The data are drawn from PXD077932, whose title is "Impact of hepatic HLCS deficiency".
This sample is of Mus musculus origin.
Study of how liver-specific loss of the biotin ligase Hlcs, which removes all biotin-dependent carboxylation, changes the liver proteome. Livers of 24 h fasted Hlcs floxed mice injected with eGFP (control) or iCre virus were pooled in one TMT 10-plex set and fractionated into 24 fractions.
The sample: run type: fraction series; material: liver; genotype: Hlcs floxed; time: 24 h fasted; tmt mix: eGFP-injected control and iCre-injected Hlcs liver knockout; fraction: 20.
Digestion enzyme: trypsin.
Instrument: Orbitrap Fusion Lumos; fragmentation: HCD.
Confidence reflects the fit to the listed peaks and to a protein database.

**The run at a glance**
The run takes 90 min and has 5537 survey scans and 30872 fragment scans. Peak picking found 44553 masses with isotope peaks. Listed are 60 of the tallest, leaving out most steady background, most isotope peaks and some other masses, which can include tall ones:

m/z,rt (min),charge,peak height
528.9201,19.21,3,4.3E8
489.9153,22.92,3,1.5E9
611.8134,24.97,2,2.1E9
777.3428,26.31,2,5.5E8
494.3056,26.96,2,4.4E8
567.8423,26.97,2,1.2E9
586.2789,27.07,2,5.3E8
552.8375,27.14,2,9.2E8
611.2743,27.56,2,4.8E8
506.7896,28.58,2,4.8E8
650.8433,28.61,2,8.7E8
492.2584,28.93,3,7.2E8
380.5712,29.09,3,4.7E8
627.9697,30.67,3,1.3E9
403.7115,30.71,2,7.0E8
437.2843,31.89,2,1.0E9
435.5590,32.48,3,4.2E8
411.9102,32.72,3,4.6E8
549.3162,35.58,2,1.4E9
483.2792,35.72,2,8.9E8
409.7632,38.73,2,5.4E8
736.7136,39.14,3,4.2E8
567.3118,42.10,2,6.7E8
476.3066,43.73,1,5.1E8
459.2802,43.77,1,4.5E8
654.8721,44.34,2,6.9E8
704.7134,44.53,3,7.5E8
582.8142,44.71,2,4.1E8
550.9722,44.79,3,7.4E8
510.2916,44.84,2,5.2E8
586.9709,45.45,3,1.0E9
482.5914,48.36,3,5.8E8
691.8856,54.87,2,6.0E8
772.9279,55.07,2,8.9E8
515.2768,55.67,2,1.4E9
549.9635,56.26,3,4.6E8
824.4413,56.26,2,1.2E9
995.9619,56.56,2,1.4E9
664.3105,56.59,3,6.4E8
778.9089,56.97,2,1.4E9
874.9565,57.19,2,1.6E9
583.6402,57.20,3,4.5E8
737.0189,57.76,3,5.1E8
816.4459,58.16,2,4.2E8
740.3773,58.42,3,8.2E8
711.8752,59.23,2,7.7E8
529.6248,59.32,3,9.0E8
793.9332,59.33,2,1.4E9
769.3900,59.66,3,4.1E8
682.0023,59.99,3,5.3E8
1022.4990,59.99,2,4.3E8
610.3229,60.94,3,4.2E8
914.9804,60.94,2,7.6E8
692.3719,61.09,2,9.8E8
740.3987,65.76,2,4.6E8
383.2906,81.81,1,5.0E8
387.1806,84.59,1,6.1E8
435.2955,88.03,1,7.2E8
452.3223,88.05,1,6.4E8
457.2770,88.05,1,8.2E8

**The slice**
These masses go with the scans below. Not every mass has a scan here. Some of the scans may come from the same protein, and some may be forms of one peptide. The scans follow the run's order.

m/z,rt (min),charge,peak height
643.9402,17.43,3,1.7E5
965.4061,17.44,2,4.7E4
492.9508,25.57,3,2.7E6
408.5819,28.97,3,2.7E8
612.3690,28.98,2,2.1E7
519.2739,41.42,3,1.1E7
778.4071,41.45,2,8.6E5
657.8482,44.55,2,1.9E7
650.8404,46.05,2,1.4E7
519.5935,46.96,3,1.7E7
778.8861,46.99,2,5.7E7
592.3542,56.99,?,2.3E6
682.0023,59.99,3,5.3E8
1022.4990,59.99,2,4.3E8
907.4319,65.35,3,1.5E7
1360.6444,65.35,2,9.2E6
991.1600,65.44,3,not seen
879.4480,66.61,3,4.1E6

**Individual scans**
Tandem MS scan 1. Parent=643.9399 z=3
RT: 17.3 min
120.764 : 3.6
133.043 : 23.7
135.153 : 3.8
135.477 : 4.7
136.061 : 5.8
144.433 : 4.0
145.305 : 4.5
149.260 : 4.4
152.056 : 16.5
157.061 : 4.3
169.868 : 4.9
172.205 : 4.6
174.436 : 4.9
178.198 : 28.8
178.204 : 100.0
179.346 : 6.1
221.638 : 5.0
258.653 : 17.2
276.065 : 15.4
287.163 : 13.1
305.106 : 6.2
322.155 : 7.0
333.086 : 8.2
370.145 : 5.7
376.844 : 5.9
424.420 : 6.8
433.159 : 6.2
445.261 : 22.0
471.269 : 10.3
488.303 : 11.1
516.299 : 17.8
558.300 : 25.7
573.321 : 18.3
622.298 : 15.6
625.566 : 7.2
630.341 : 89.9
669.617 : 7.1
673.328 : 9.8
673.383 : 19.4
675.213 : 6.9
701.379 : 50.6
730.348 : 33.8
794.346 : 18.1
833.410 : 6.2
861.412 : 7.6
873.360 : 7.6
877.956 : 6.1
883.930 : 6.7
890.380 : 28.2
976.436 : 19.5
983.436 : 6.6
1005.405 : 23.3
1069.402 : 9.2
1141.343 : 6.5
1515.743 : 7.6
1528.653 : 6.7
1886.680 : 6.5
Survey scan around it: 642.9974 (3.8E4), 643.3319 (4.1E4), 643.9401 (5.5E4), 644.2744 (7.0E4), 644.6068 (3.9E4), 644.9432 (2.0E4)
Peak labels: y(2) 322.155 | y(5) 622.298 | y(7) 794.346 | y(9) 1069.402 | b(2) 445.261 | b(3) 516.299 | b(4) 573.321 | b(5) 630.341 | b(6) 701.379 | b(7) 861.412 | b(8) 976.436 | y(4)-CH4SO 471.269 | y(5)-CH4SO 558.300 | y(6)-CH4SO 673.328 | y(7)-CH4SO 730.348 | y(8)-CH4SO 890.380 | y(9)-CH4SO 1005.405 | a(3) 488.303 | a(6) 673.383 | a(7) 833.410 | int. DC[Carbamidomethyl]G 333.086 | imm(C(cam)) 133.043
Likeliest peptide: [TMT6plex]-SQAGGAC[Carbamidomethyl]DC[Carbamidomethyl]GDSNVM[Oxidation]R, confident, 99%

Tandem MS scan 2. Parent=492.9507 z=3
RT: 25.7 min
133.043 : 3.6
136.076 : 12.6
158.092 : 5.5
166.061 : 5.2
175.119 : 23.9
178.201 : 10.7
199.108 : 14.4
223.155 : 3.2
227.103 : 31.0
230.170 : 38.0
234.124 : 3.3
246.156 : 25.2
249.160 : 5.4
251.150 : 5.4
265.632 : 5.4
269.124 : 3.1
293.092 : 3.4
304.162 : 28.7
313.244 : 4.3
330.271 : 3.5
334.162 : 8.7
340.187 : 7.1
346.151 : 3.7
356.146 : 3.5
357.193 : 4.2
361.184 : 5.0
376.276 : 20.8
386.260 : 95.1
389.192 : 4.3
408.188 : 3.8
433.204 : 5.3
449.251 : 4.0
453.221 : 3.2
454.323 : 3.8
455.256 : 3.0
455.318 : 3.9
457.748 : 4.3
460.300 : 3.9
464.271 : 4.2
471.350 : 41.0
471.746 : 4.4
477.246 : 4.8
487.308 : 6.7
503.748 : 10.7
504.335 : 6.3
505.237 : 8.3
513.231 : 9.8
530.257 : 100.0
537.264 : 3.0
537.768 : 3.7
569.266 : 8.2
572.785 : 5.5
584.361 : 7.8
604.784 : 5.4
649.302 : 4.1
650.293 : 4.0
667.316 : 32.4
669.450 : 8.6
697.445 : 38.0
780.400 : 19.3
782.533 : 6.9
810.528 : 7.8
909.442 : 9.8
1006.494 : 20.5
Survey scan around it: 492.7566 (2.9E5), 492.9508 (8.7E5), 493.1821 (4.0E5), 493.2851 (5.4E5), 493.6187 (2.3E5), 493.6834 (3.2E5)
Peak labels: y(1) 175.119 | y(2) 304.162 | y(3) 433.204 | y(4) 530.257 | y(4)++ 265.632 | y(5) 667.316 | y(5)++ 334.162 | y(6) 780.400 | y(7) 909.442 | y(8) 1006.494 | y(8)++ 503.748 | y(9)+++ 455.256 | b(2) 471.350 | b(4) 697.445 | b(5) 810.528 | y(1)-NH3 158.092 | y(4)-NH3 513.231 | y(5)-H2O 649.302 | y(5)-NH3 650.293 | b(2)-NH3 454.323 | a(4) 669.450 | a(5) 782.533 | int. PE-CO 199.108 | int. IH-CO 223.155 | int. PE 227.103 | int. IH 251.150 | int. PEI 340.187 | int. PEE 356.146 | int. K[TMT6plex]P 455.318 | int. PEIH 477.246 | int. K[TMT6plex]PE 584.361 | whole tag 230.170
Likeliest peptide: IK[TMT6plex]PEIHPEER, confident, 99%

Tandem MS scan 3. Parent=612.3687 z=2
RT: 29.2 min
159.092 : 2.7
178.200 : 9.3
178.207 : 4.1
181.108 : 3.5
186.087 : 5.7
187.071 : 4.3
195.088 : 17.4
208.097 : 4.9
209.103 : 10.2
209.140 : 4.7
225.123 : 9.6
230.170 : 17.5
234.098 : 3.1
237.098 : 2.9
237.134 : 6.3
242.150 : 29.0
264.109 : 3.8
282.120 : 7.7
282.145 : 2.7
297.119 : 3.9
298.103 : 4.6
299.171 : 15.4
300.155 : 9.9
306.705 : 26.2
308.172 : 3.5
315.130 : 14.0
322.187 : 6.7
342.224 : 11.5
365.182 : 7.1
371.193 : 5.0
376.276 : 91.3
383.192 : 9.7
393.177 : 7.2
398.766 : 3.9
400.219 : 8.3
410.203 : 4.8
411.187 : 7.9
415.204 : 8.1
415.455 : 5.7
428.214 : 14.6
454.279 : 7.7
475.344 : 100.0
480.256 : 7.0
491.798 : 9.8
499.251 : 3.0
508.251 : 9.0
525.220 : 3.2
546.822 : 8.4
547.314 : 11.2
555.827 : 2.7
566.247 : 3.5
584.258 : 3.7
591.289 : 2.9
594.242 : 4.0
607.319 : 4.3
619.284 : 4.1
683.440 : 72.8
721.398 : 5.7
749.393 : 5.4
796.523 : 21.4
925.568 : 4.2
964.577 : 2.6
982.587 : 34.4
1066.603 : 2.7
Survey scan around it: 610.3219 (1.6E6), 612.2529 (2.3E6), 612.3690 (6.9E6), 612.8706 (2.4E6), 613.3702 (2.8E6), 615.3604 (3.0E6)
Peak labels: y(1) 376.276 | y(2) 475.344 | y(4) 683.440 | y(4)++ 342.224 | y(5) 796.523 | y(5)++ 398.766 | y(6) 925.568 | y(7) 982.587 | y(7)++ 491.798 | y(8)++ 555.827 | b(2) 242.150 | b(3) 299.171 | b(4) 428.214 | b(7) 749.393 | y(6)-H2O++ 454.279 | y(7)-H2O 964.577 | y(8)-H2O++ 546.822 | y(8)-NH3++ 547.314 | b(2)-NH3 225.123 | b(3)-NH3 282.145 | b(4)-H2O 410.203 | b(4)-NH3 411.187 | a(4) 400.219 | a(7) 721.398 | int. AH-CO 181.108 | int. QG 186.087 | int. GE 187.071 | int. AH 209.103 | int. HV-CO 209.140 | int. HV 237.134 | int. QGE-H2O 297.119 | int. GEI 300.155 | int. AHV 308.172 | int. QGE 315.130 | int. IAH 322.187 | int. GEIA 371.193 | whole tag 230.170
Likeliest peptide: LQGEIAHVK[TMT6plex], confident, 99%

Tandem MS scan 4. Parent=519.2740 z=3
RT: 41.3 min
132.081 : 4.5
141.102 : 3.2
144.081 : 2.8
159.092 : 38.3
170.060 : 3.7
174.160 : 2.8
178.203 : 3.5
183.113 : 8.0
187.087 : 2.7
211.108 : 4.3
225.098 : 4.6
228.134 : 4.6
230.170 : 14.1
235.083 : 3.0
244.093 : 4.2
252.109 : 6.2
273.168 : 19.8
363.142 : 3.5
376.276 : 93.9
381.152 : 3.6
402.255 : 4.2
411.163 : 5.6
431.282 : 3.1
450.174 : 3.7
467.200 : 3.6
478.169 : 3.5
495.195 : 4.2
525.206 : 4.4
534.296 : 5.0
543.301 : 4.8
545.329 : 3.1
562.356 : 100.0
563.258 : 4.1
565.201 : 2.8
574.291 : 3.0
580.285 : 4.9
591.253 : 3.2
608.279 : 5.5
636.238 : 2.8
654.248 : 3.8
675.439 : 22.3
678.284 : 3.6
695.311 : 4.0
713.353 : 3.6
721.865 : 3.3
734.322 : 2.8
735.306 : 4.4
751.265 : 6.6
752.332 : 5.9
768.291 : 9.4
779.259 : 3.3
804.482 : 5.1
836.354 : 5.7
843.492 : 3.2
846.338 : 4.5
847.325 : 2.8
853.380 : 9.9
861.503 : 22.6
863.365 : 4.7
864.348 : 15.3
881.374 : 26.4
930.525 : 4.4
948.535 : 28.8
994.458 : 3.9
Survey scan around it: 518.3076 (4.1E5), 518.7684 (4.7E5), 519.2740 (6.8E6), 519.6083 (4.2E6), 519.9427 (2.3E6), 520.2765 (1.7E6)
Peak labels: y(1) 376.276 | y(2) 562.356 | y(3) 675.439 | y(4) 804.482 | y(5) 861.503 | y(6) 948.535 | y(7)++ 543.301 | y(10)++ 721.865 | b(2) 228.134 | b(5) 608.279 | b(6) 695.311 | b(7) 752.332 | b(8) 881.374 | b(9) 994.458 | y(2)-NH3 545.329 | y(2)-NH3++ 273.168 | y(5)-H2O 843.492 | y(6)-H2O 930.525 | y(7)-H2O++ 534.296 | y(10)-NH3++ 713.353 | b(2)-NH3 211.108 | b(5)-NH3 591.253 | b(6)-NH3 678.284 | b(7)-H2O 734.322 | b(7)-NH3 735.306 | b(8)-H2O 863.365 | b(8)-NH3 864.348 | a(5) 580.285 | a(8) 853.380 | int. HS 225.098 | int. NE 244.093 | int. NH 252.109 | int. ENH-H2O 363.142 | int. ENH 381.152 | int. HSGE 411.163 | int. NENH 495.195 | imm(W) 159.092 | whole tag 230.170
Likeliest peptide: LNENHSGELWK[TMT6plex], confident, 99%

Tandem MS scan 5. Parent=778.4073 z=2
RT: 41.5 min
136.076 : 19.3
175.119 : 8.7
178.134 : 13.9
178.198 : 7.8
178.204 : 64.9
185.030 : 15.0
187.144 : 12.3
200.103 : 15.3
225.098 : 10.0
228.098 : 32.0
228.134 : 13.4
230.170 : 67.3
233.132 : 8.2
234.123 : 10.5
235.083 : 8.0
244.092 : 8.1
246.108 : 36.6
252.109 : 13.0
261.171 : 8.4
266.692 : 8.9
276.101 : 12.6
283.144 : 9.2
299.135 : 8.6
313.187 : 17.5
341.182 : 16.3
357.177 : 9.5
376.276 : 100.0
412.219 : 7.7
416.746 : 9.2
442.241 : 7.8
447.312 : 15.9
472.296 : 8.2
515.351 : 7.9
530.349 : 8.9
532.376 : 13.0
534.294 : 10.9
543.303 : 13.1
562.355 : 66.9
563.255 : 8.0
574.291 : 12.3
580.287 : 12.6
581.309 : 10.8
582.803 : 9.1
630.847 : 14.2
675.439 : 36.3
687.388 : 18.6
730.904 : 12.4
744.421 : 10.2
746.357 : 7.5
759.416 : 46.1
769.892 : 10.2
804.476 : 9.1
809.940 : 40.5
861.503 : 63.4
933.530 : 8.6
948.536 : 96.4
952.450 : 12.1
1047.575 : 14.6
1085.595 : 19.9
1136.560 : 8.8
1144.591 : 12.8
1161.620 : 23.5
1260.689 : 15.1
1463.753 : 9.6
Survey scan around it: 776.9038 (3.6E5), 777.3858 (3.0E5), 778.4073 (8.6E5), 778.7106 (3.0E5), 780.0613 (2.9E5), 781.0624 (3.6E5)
The same neutral mass as scan 4, in a different charge state and at about the same time. Recurring here: scan 4's b(2), y(1), y(2), y(3), y(4), y(5), y(6) and y(7)++.
Peak labels: y(1) 376.276 | y(2) 562.355 | y(3) 675.439 | y(4) 804.476 | y(5) 861.503 | y(6) 948.536 | y(7) 1085.595 | y(7)++ 543.303 | b(2) 228.134 | b(3) 357.177 | y(7)-H2O++ 534.294 | precursor-NH3++ 769.892 | whole tag 230.170
Likeliest peptide: LNENHSGELWK[TMT6plex], confident, 99%

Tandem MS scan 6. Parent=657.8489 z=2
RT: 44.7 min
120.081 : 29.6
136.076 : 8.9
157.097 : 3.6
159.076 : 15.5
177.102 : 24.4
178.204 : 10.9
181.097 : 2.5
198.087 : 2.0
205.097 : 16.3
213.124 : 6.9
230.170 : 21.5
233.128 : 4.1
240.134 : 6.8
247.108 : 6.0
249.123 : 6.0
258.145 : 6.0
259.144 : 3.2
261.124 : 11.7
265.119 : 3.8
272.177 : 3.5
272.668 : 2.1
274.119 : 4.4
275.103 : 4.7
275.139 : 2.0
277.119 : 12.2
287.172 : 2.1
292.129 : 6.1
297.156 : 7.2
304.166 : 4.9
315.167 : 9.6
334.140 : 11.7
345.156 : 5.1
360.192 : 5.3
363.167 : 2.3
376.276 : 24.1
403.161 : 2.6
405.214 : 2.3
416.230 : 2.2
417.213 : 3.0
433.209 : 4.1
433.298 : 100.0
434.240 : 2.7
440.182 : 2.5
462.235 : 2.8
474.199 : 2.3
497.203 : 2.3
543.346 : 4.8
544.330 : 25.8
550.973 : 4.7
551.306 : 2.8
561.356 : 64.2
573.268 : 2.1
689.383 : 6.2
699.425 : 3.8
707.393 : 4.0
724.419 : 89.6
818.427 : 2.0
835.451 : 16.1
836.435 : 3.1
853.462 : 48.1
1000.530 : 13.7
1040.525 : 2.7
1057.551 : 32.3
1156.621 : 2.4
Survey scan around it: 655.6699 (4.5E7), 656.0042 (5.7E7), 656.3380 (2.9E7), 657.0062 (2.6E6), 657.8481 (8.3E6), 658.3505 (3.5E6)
Peak labels: y(1) 376.276 | y(2) 433.298 | y(3) 561.356 | y(4) 724.419 | y(5) 853.462 | y(6) 1000.530 | y(7) 1057.551 | y(8) 1156.621 | b(2) 159.076 | b(3) 258.145 | b(4) 315.167 | b(5) 462.235 | y(3)-H2O 543.346 | y(3)-NH3 544.330 | y(4)-NH3 707.393 | y(5)-H2O 835.451 | y(5)-NH3 836.435 | y(7)-NH3 1040.525 | b(3)-H2O 240.134 | b(4)-H2O 297.156 | b(6)-H2O 573.268 | a(4) 287.172 | a(5) 434.240 | int. VG 157.097 | int. GF-CO 177.102 | int. GF 205.097 | int. FE-CO 249.123 | int. FE 277.119 | int. YQ 292.129 | int. VGF 304.166 | int. GFE 334.140 | int. VGFE 433.209 | int. FEY 440.182 | int. GFEY 497.203 | imm(F) 120.081 | imm(Y) 136.076 | whole tag 230.170
Likeliest peptide: SAVGFEYQGK[TMT6plex], confident, 99%

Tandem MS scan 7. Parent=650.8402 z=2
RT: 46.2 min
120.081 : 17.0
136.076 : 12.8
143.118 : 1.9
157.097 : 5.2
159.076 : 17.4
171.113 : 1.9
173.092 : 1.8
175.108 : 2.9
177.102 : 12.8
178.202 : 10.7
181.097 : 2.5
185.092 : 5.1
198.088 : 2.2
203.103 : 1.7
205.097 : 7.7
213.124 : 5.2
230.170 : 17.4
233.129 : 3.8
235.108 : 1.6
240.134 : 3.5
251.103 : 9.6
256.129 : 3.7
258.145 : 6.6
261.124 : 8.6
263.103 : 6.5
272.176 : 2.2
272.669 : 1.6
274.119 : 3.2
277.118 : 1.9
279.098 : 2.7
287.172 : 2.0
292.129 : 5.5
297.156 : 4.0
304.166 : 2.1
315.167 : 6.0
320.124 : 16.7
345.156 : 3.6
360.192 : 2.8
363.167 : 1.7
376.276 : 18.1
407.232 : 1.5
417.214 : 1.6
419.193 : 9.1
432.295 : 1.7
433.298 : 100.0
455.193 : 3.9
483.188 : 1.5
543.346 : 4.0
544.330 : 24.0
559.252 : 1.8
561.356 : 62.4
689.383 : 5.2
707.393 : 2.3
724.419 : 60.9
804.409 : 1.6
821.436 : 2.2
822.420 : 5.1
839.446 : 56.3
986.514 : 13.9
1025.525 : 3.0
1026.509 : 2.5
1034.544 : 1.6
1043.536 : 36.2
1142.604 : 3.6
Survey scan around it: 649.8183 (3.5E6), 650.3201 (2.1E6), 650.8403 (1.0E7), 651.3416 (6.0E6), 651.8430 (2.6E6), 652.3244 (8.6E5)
Peak labels: y(1) 376.276 | y(2) 433.298 | y(3) 561.356 | y(4) 724.419 | y(5) 839.446 | y(6) 986.514 | y(7) 1043.536 | y(8) 1142.604 | b(2) 159.076 | b(3) 258.145 | b(4) 315.167 | y(3)-H2O 543.346 | y(3)-NH3 544.330 | y(4)-NH3 707.393 | y(5)-H2O 821.436 | y(5)-NH3 822.420 | y(7)-H2O 1025.525 | y(7)-NH3 1026.509 | b(3)-H2O 240.134 | b(4)-H2O 297.156 | b(6)-H2O 559.252 | a(4) 287.172 | int. AV-CO 143.118 | int. VG 157.097 | int. AV 171.113 | int. GF-CO 177.102 | int. GF 205.097 | int. FD-CO 235.108 | int. DY-CO 251.103 | int. FD 263.103 | int. DY 279.098 | int. YQ 292.129 | int. VGF 304.166 | int. GFD 320.124 | int. VGFD 419.193 | int. GFDY 483.188 | imm(F) 120.081 | imm(Y) 136.076 | whole tag 230.170
Likeliest peptide: SAVGFDYQGK[TMT6plex], confident, 99%

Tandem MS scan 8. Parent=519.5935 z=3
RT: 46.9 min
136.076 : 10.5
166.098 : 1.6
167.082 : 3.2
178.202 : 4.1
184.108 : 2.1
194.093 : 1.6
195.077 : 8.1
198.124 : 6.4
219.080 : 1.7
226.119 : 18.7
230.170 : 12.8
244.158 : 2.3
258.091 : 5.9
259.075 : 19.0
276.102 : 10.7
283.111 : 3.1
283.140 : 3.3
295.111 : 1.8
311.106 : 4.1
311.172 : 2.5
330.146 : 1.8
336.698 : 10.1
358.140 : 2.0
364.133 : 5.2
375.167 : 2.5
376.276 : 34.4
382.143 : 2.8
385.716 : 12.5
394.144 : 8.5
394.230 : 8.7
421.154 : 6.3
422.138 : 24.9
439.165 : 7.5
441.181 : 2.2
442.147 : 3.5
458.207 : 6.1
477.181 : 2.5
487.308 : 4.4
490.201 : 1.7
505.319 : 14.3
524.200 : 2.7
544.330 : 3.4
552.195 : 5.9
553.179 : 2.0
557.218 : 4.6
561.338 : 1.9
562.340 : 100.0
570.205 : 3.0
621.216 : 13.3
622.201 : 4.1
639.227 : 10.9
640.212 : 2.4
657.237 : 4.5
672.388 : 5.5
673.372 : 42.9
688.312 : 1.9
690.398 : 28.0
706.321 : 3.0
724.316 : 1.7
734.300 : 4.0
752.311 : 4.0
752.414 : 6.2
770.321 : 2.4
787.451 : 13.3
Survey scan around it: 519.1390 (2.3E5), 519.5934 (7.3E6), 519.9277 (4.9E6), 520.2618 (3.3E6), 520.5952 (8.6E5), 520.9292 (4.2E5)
Peak labels: y(1) 376.276 | y(2) 505.319 | y(3) 562.340 | y(4) 690.398 | y(5) 787.451 | y(5)++ 394.230 | b(2) 276.102 | b(3) 439.165 | b(4) 570.205 | b(5) 657.237 | b(6) 770.321 | y(2)-H2O 487.308 | y(2)-H2O++ 244.158 | y(3)-H2O 544.330 | y(4)-H2O 672.388 | y(4)-NH3 673.372 | y(4)-H2O++ 336.698 | y(5)-NH3++ 385.716 | b(2)-H2O 258.091 | b(2)-NH3 259.075 | b(3)-CH4SO 375.167 | b(3)-H2O 421.154 | b(3)-NH3 422.138 | b(4)-H2O 552.195 | b(4)-NH3 553.179 | b(5)-H2O 639.227 | b(5)-NH3 640.212 | b(6)-CH4SO 706.321 | b(6)-H2O 752.311 | int. PQ-CO 198.124 | int. MS 219.080 | int. PQ 226.119 | int. M[Oxidation]Y-CO 283.111 | int. PQG 283.140 | int. YM 295.111 | int. M[Oxidation]Y 311.106 | int. YMS-H2O 364.133 | int. YMS 382.143 | int. M[Oxidation]YM 442.147 | imm(Y) 136.076 | whole tag 230.170
Likeliest peptide: QM[Oxidation]YMSLPQGEK[TMT6plex], confident, 99%

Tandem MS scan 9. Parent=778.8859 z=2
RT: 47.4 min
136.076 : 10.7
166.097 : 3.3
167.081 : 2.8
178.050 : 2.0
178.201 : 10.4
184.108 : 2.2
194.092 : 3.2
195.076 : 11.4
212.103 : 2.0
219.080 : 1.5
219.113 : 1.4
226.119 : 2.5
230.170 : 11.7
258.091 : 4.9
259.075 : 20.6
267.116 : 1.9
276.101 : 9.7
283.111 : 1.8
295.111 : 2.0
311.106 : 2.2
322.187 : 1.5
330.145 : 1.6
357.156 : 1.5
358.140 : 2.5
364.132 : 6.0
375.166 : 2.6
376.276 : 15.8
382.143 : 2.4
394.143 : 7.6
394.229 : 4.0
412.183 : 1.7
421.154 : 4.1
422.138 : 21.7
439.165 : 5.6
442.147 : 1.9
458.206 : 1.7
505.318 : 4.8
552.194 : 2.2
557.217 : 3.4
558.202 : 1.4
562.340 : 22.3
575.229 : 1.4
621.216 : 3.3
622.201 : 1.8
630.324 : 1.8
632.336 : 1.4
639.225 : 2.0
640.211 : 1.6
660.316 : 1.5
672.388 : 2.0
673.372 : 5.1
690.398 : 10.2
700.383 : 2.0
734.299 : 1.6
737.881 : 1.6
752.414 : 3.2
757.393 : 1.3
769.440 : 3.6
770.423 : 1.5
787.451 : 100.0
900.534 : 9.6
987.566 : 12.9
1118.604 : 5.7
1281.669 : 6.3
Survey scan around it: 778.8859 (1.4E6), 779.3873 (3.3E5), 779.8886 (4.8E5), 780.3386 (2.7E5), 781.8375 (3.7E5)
Same neutral mass as scan 8, at another charge and at about the same time. Shared peaks include scan 8's b(2), b(3), y(1), y(2), y(3), y(4), y(5) and y(5)++.
Peak labels: y(1) 376.276 | y(2) 505.318 | y(3) 562.340 | y(4) 690.398 | y(5) 787.451 | y(5)++ 394.229 | y(6) 900.534 | y(7) 987.566 | y(8) 1118.604 | y(9) 1281.669 | b(2) 276.101 | b(3) 439.165 | y(4)-H2O 672.388 | y(4)-NH3 673.372 | y(5)-H2O 769.440 | y(5)-NH3 770.423 | y(9)-H2O++ 632.336 | b(2)-CH4SO 212.103 | b(2)-H2O 258.091 | b(2)-NH3 259.075 | b(3)-CH4SO 375.166 | b(3)-H2O 421.154 | b(3)-NH3 422.138 | b(4)-H2O 552.194 | b(5)-H2O 639.225 | b(5)-NH3 640.211 | int. MS 219.080 | int. PQ 226.119 | int. YM-CO 267.116 | int. M[Oxidation]Y-CO 283.111 | int. YM 295.111 | int. M[Oxidation]Y 311.106 | int. YMS-H2O 364.132 | int. YMS 382.143 | int. PQGE 412.183 | int. M[Oxidation]YM 442.147 | imm(Y) 136.076 | whole tag 230.170
Likeliest peptide: QM[Oxidation]YMSLPQGEK[TMT6plex], confident, 99%

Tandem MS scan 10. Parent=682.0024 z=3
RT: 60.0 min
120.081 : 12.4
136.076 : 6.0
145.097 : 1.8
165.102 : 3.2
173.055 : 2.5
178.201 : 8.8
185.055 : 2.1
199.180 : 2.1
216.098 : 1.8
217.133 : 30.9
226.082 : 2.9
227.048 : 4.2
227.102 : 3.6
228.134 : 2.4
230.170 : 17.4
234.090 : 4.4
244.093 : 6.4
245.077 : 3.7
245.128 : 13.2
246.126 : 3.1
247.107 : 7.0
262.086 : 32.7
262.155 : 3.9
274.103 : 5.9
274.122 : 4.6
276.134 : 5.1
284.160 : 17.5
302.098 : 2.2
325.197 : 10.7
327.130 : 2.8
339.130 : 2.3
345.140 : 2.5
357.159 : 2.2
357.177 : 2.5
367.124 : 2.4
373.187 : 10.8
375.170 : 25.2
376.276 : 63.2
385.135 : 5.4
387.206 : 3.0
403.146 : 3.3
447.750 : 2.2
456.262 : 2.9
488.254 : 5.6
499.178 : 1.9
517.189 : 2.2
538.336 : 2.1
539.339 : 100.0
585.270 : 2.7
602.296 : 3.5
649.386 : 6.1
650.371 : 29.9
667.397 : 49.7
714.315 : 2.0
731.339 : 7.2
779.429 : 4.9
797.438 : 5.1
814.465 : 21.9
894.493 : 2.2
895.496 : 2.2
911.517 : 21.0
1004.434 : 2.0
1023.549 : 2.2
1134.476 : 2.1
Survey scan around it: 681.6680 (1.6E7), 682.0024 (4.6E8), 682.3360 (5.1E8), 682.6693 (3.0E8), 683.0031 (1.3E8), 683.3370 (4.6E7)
Peak labels: y(1) 376.276 | y(2) 539.339 | y(3) 667.397 | y(4) 814.465 | y(5) 911.517 | y(5)++ 456.262 | b(2) 262.086 | b(3) 375.170 | b(4) 488.254 | b(5) 602.296 | b(6) 731.339 | b(9) 1004.434 | y(3)-H2O 649.386 | y(3)-NH3 650.371 | y(4)-NH3 797.438 | y(5)-NH3 894.493 | y(5)-NH3++ 447.750 | b(3)-H2O 357.159 | b(5)-NH3 585.270 | b(6)-NH3 714.315 | a(2) 234.090 | int. GD 173.055 | int. NE-CO 216.098 | int. PF-CO 217.133 | int. NE-H2O 226.082 | int. EP 227.102 | int. LN 228.134 | int. NE 244.093 | int. DE 245.077 | int. PF 245.128 | int. C[Carbamidomethyl]L-CO 246.126 | int. TGD 274.103 | int. C[Carbamidomethyl]L 274.122 | int. FQ 276.134 | int. GDE 302.098 | int. NET-H2O 327.130 | int. NET 345.140 | int. LNE 357.177 | int. PFQ 373.187 | int. C[Carbamidomethyl]LL 387.206 | int. ETGD 403.146 | imm(F) 120.081 | imm(Y) 136.076 | whole tag 230.170 | y(5)-NH3 iso1 895.496
Likeliest peptide: TC[Carbamidomethyl]LLNETGDEPFQYK[TMT6plex], confident, 99%

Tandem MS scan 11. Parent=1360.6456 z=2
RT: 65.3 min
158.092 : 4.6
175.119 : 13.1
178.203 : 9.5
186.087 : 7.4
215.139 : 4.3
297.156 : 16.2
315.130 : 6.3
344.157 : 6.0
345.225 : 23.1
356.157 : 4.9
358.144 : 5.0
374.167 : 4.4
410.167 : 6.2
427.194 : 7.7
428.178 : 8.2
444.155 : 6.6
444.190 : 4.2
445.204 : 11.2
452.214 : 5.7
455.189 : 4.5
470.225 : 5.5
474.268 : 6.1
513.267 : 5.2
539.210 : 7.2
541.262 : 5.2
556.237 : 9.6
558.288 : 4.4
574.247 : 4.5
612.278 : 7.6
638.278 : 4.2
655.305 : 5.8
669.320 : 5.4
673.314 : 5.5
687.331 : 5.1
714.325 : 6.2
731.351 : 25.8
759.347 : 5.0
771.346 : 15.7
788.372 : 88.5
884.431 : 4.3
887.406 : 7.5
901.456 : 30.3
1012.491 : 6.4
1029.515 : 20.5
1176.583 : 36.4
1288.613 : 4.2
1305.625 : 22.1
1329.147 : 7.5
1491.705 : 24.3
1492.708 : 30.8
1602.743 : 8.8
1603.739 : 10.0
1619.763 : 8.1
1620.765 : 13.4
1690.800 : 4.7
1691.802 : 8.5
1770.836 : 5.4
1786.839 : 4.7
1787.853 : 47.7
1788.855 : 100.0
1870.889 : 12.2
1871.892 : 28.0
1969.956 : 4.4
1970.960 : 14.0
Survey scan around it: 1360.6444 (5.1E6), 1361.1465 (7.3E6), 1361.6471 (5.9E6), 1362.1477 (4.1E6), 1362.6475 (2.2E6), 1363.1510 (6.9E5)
Peak labels: y(1) 175.119 | y(3) 345.225 | y(4) 474.268 | y(6) 731.351 | y(7) 788.372 | y(8) 901.456 | y(9) 1029.515 | y(10) 1176.583 | y(11) 1305.625 | y(12) 1491.705 | y(13) 1619.763 | y(14) 1690.800 | y(15) 1787.853 | b(2) 215.139 | b(6) 558.288 | b(7) 687.331 | y(1)-NH3 158.092 | y(6)-NH3 714.325 | y(7)-NH3 771.346 | y(8)-NH3 884.431 | y(13)-NH3 1602.743 | y(15)-NH3 1770.836 | y(16)-CH4SO 1870.889 | y(17)-CH4SO 1969.956 | b(5)-NH3 470.225 | b(6)-NH3 541.262 | b(7)-H2O 669.320 | int. NA 186.087 | int. PAQ 297.156 | int. NAE 315.130 | int. GTNA 344.157 | int. TGTN 374.167 | int. GPC[Carbamidomethyl]E 444.155 | int. QWE 444.190 | int. PAQWE 612.278 | int. PAQWEF 759.347 | y(12) iso1 1492.708 | y(13)-NH3 iso1 1603.739 | y(13) iso1 1620.765 | y(14) iso1 1691.802 | y(15) iso1 1788.855
Likeliest peptide: ITGTNAEVM[Oxidation]PAQWEFQIGPC[Carbamidomethyl]EGIR, confident, 99%

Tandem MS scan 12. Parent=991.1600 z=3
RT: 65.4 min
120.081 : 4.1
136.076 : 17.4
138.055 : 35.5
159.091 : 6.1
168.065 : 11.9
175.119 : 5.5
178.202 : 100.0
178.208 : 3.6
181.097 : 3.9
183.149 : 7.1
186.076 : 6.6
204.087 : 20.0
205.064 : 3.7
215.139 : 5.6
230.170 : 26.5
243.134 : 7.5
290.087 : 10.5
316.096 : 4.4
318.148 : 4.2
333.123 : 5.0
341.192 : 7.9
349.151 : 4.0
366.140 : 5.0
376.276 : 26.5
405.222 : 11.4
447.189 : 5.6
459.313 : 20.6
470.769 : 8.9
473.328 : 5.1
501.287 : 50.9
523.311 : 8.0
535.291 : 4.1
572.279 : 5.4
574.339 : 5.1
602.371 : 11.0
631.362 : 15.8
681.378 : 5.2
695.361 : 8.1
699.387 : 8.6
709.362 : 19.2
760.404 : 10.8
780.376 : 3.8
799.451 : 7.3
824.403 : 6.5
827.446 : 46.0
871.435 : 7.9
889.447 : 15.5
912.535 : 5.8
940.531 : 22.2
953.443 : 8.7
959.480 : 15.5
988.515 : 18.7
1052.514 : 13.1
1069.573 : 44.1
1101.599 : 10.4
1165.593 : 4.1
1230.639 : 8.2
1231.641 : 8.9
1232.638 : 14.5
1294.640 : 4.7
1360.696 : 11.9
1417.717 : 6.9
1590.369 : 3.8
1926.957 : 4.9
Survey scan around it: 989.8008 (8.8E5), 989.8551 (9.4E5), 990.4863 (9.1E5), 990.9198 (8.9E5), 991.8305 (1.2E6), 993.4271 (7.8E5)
Peak labels: y(1) 376.276 | y(2) 523.311 | y(4) 695.361 | y(5) 824.403 | y(6) 953.443 | y(7) 1052.514 | y(8) 1165.593 | y(9) 1294.640 | b(3) 501.287 | b(5) 699.387 | b(6) 827.446 | b(7) 940.531 | b(8) 1069.573 | b(9) 1232.638 | b(10) 1360.696 | b(11) 1417.717 | y(2)-CH4SO 459.313 | y(3)-CH4SO 574.339 | y(4)-CH4SO 631.362 | y(5)-CH4SO 760.404 | y(6)-CH4SO 889.447 | y(7)-CH4SO 988.515 | y(8)-CH4SO 1101.599 | y(9)-CH4SO 1230.639 | b(5)-H2O 681.378 | a(6) 799.451 | a(7) 912.535 | int. GM[Oxidation]I 318.148 | int. QGM[Oxidation] 333.123 | int. YQG 349.151 | int. GM[Oxidation]IE 447.189 | imm(Y) 136.076 | whole tag 230.170 | y(9)-CH4SO iso1 1231.641
Likeliest peptide: [TMT6plex]-GVDPTQIEYQGM[Oxidation]IEIVEEGDM[Oxidation]K[TMT6plex], confident, 99%

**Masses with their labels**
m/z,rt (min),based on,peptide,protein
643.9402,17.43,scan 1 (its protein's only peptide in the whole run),[TMT6plex]-SQAGGAC[Carbamidomethyl]DC[Carbamidomethyl]GDSNVM[Oxidation]R,Ubr3 (rests on one peptide)
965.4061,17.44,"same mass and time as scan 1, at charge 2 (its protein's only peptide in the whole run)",[TMT6plex]-SQAGGAC[Carbamidomethyl]DC[Carbamidomethyl]GDSNVM[Oxidation]R,Ubr3 (rests on one peptide)
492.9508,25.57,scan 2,IK[TMT6plex]PEIHPEER,Csde1
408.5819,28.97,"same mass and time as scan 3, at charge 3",LQGEIAHVK[TMT6plex],"KRT2 of Homo sapiens (or a close relative), a contaminant"
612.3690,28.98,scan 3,LQGEIAHVK[TMT6plex],"KRT2 of Homo sapiens (or a close relative), a contaminant"
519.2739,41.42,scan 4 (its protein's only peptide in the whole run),LNENHSGELWK[TMT6plex],Ilk (rests on one peptide)
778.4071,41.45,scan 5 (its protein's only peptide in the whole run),LNENHSGELWK[TMT6plex],Ilk (rests on one peptide)
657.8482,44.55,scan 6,SAVGFEYQGK[TMT6plex],Cttn
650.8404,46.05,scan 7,SAVGFDYQGK[TMT6plex],Cttn
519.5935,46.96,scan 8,QM[Oxidation]YMSLPQGEK[TMT6plex],Glul
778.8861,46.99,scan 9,QM[Oxidation]YMSLPQGEK[TMT6plex],Glul
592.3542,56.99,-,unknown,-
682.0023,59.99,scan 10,TC[Carbamidomethyl]LLNETGDEPFQYK[TMT6plex],Glul
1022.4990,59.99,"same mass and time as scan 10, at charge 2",TC[Carbamidomethyl]LLNETGDEPFQYK[TMT6plex],Glul
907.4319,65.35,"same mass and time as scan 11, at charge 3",ITGTNAEVM[Oxidation]PAQWEFQIGPC[Carbamidomethyl]EGIR,Glul
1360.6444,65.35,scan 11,ITGTNAEVM[Oxidation]PAQWEFQIGPC[Carbamidomethyl]EGIR,Glul
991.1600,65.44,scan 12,[TMT6plex]-GVDPTQIEYQGM[Oxidation]IEIVEEGDM[Oxidation]K[TMT6plex],Csde1
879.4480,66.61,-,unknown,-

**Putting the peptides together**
- Scans 2 and 12: 2 peptides of Cold shock domain-containing protein E1 (Csde1, Q91W50). These scans cover residues 90-99 and 607-628 of its 798 residues.
- Scans 6 and 7: 2 peptides of Src substrate cortactin (Cttn, Q60598). These scans cover residues 135-144 and 172-181 of its 546 residues.
- Scans 8, 9, 10 and 11: 3 peptides of Glutamine synthetase (Glul, P15105). These scans cover residues 15-25, 190-213 and 358-372 of its 373 residues.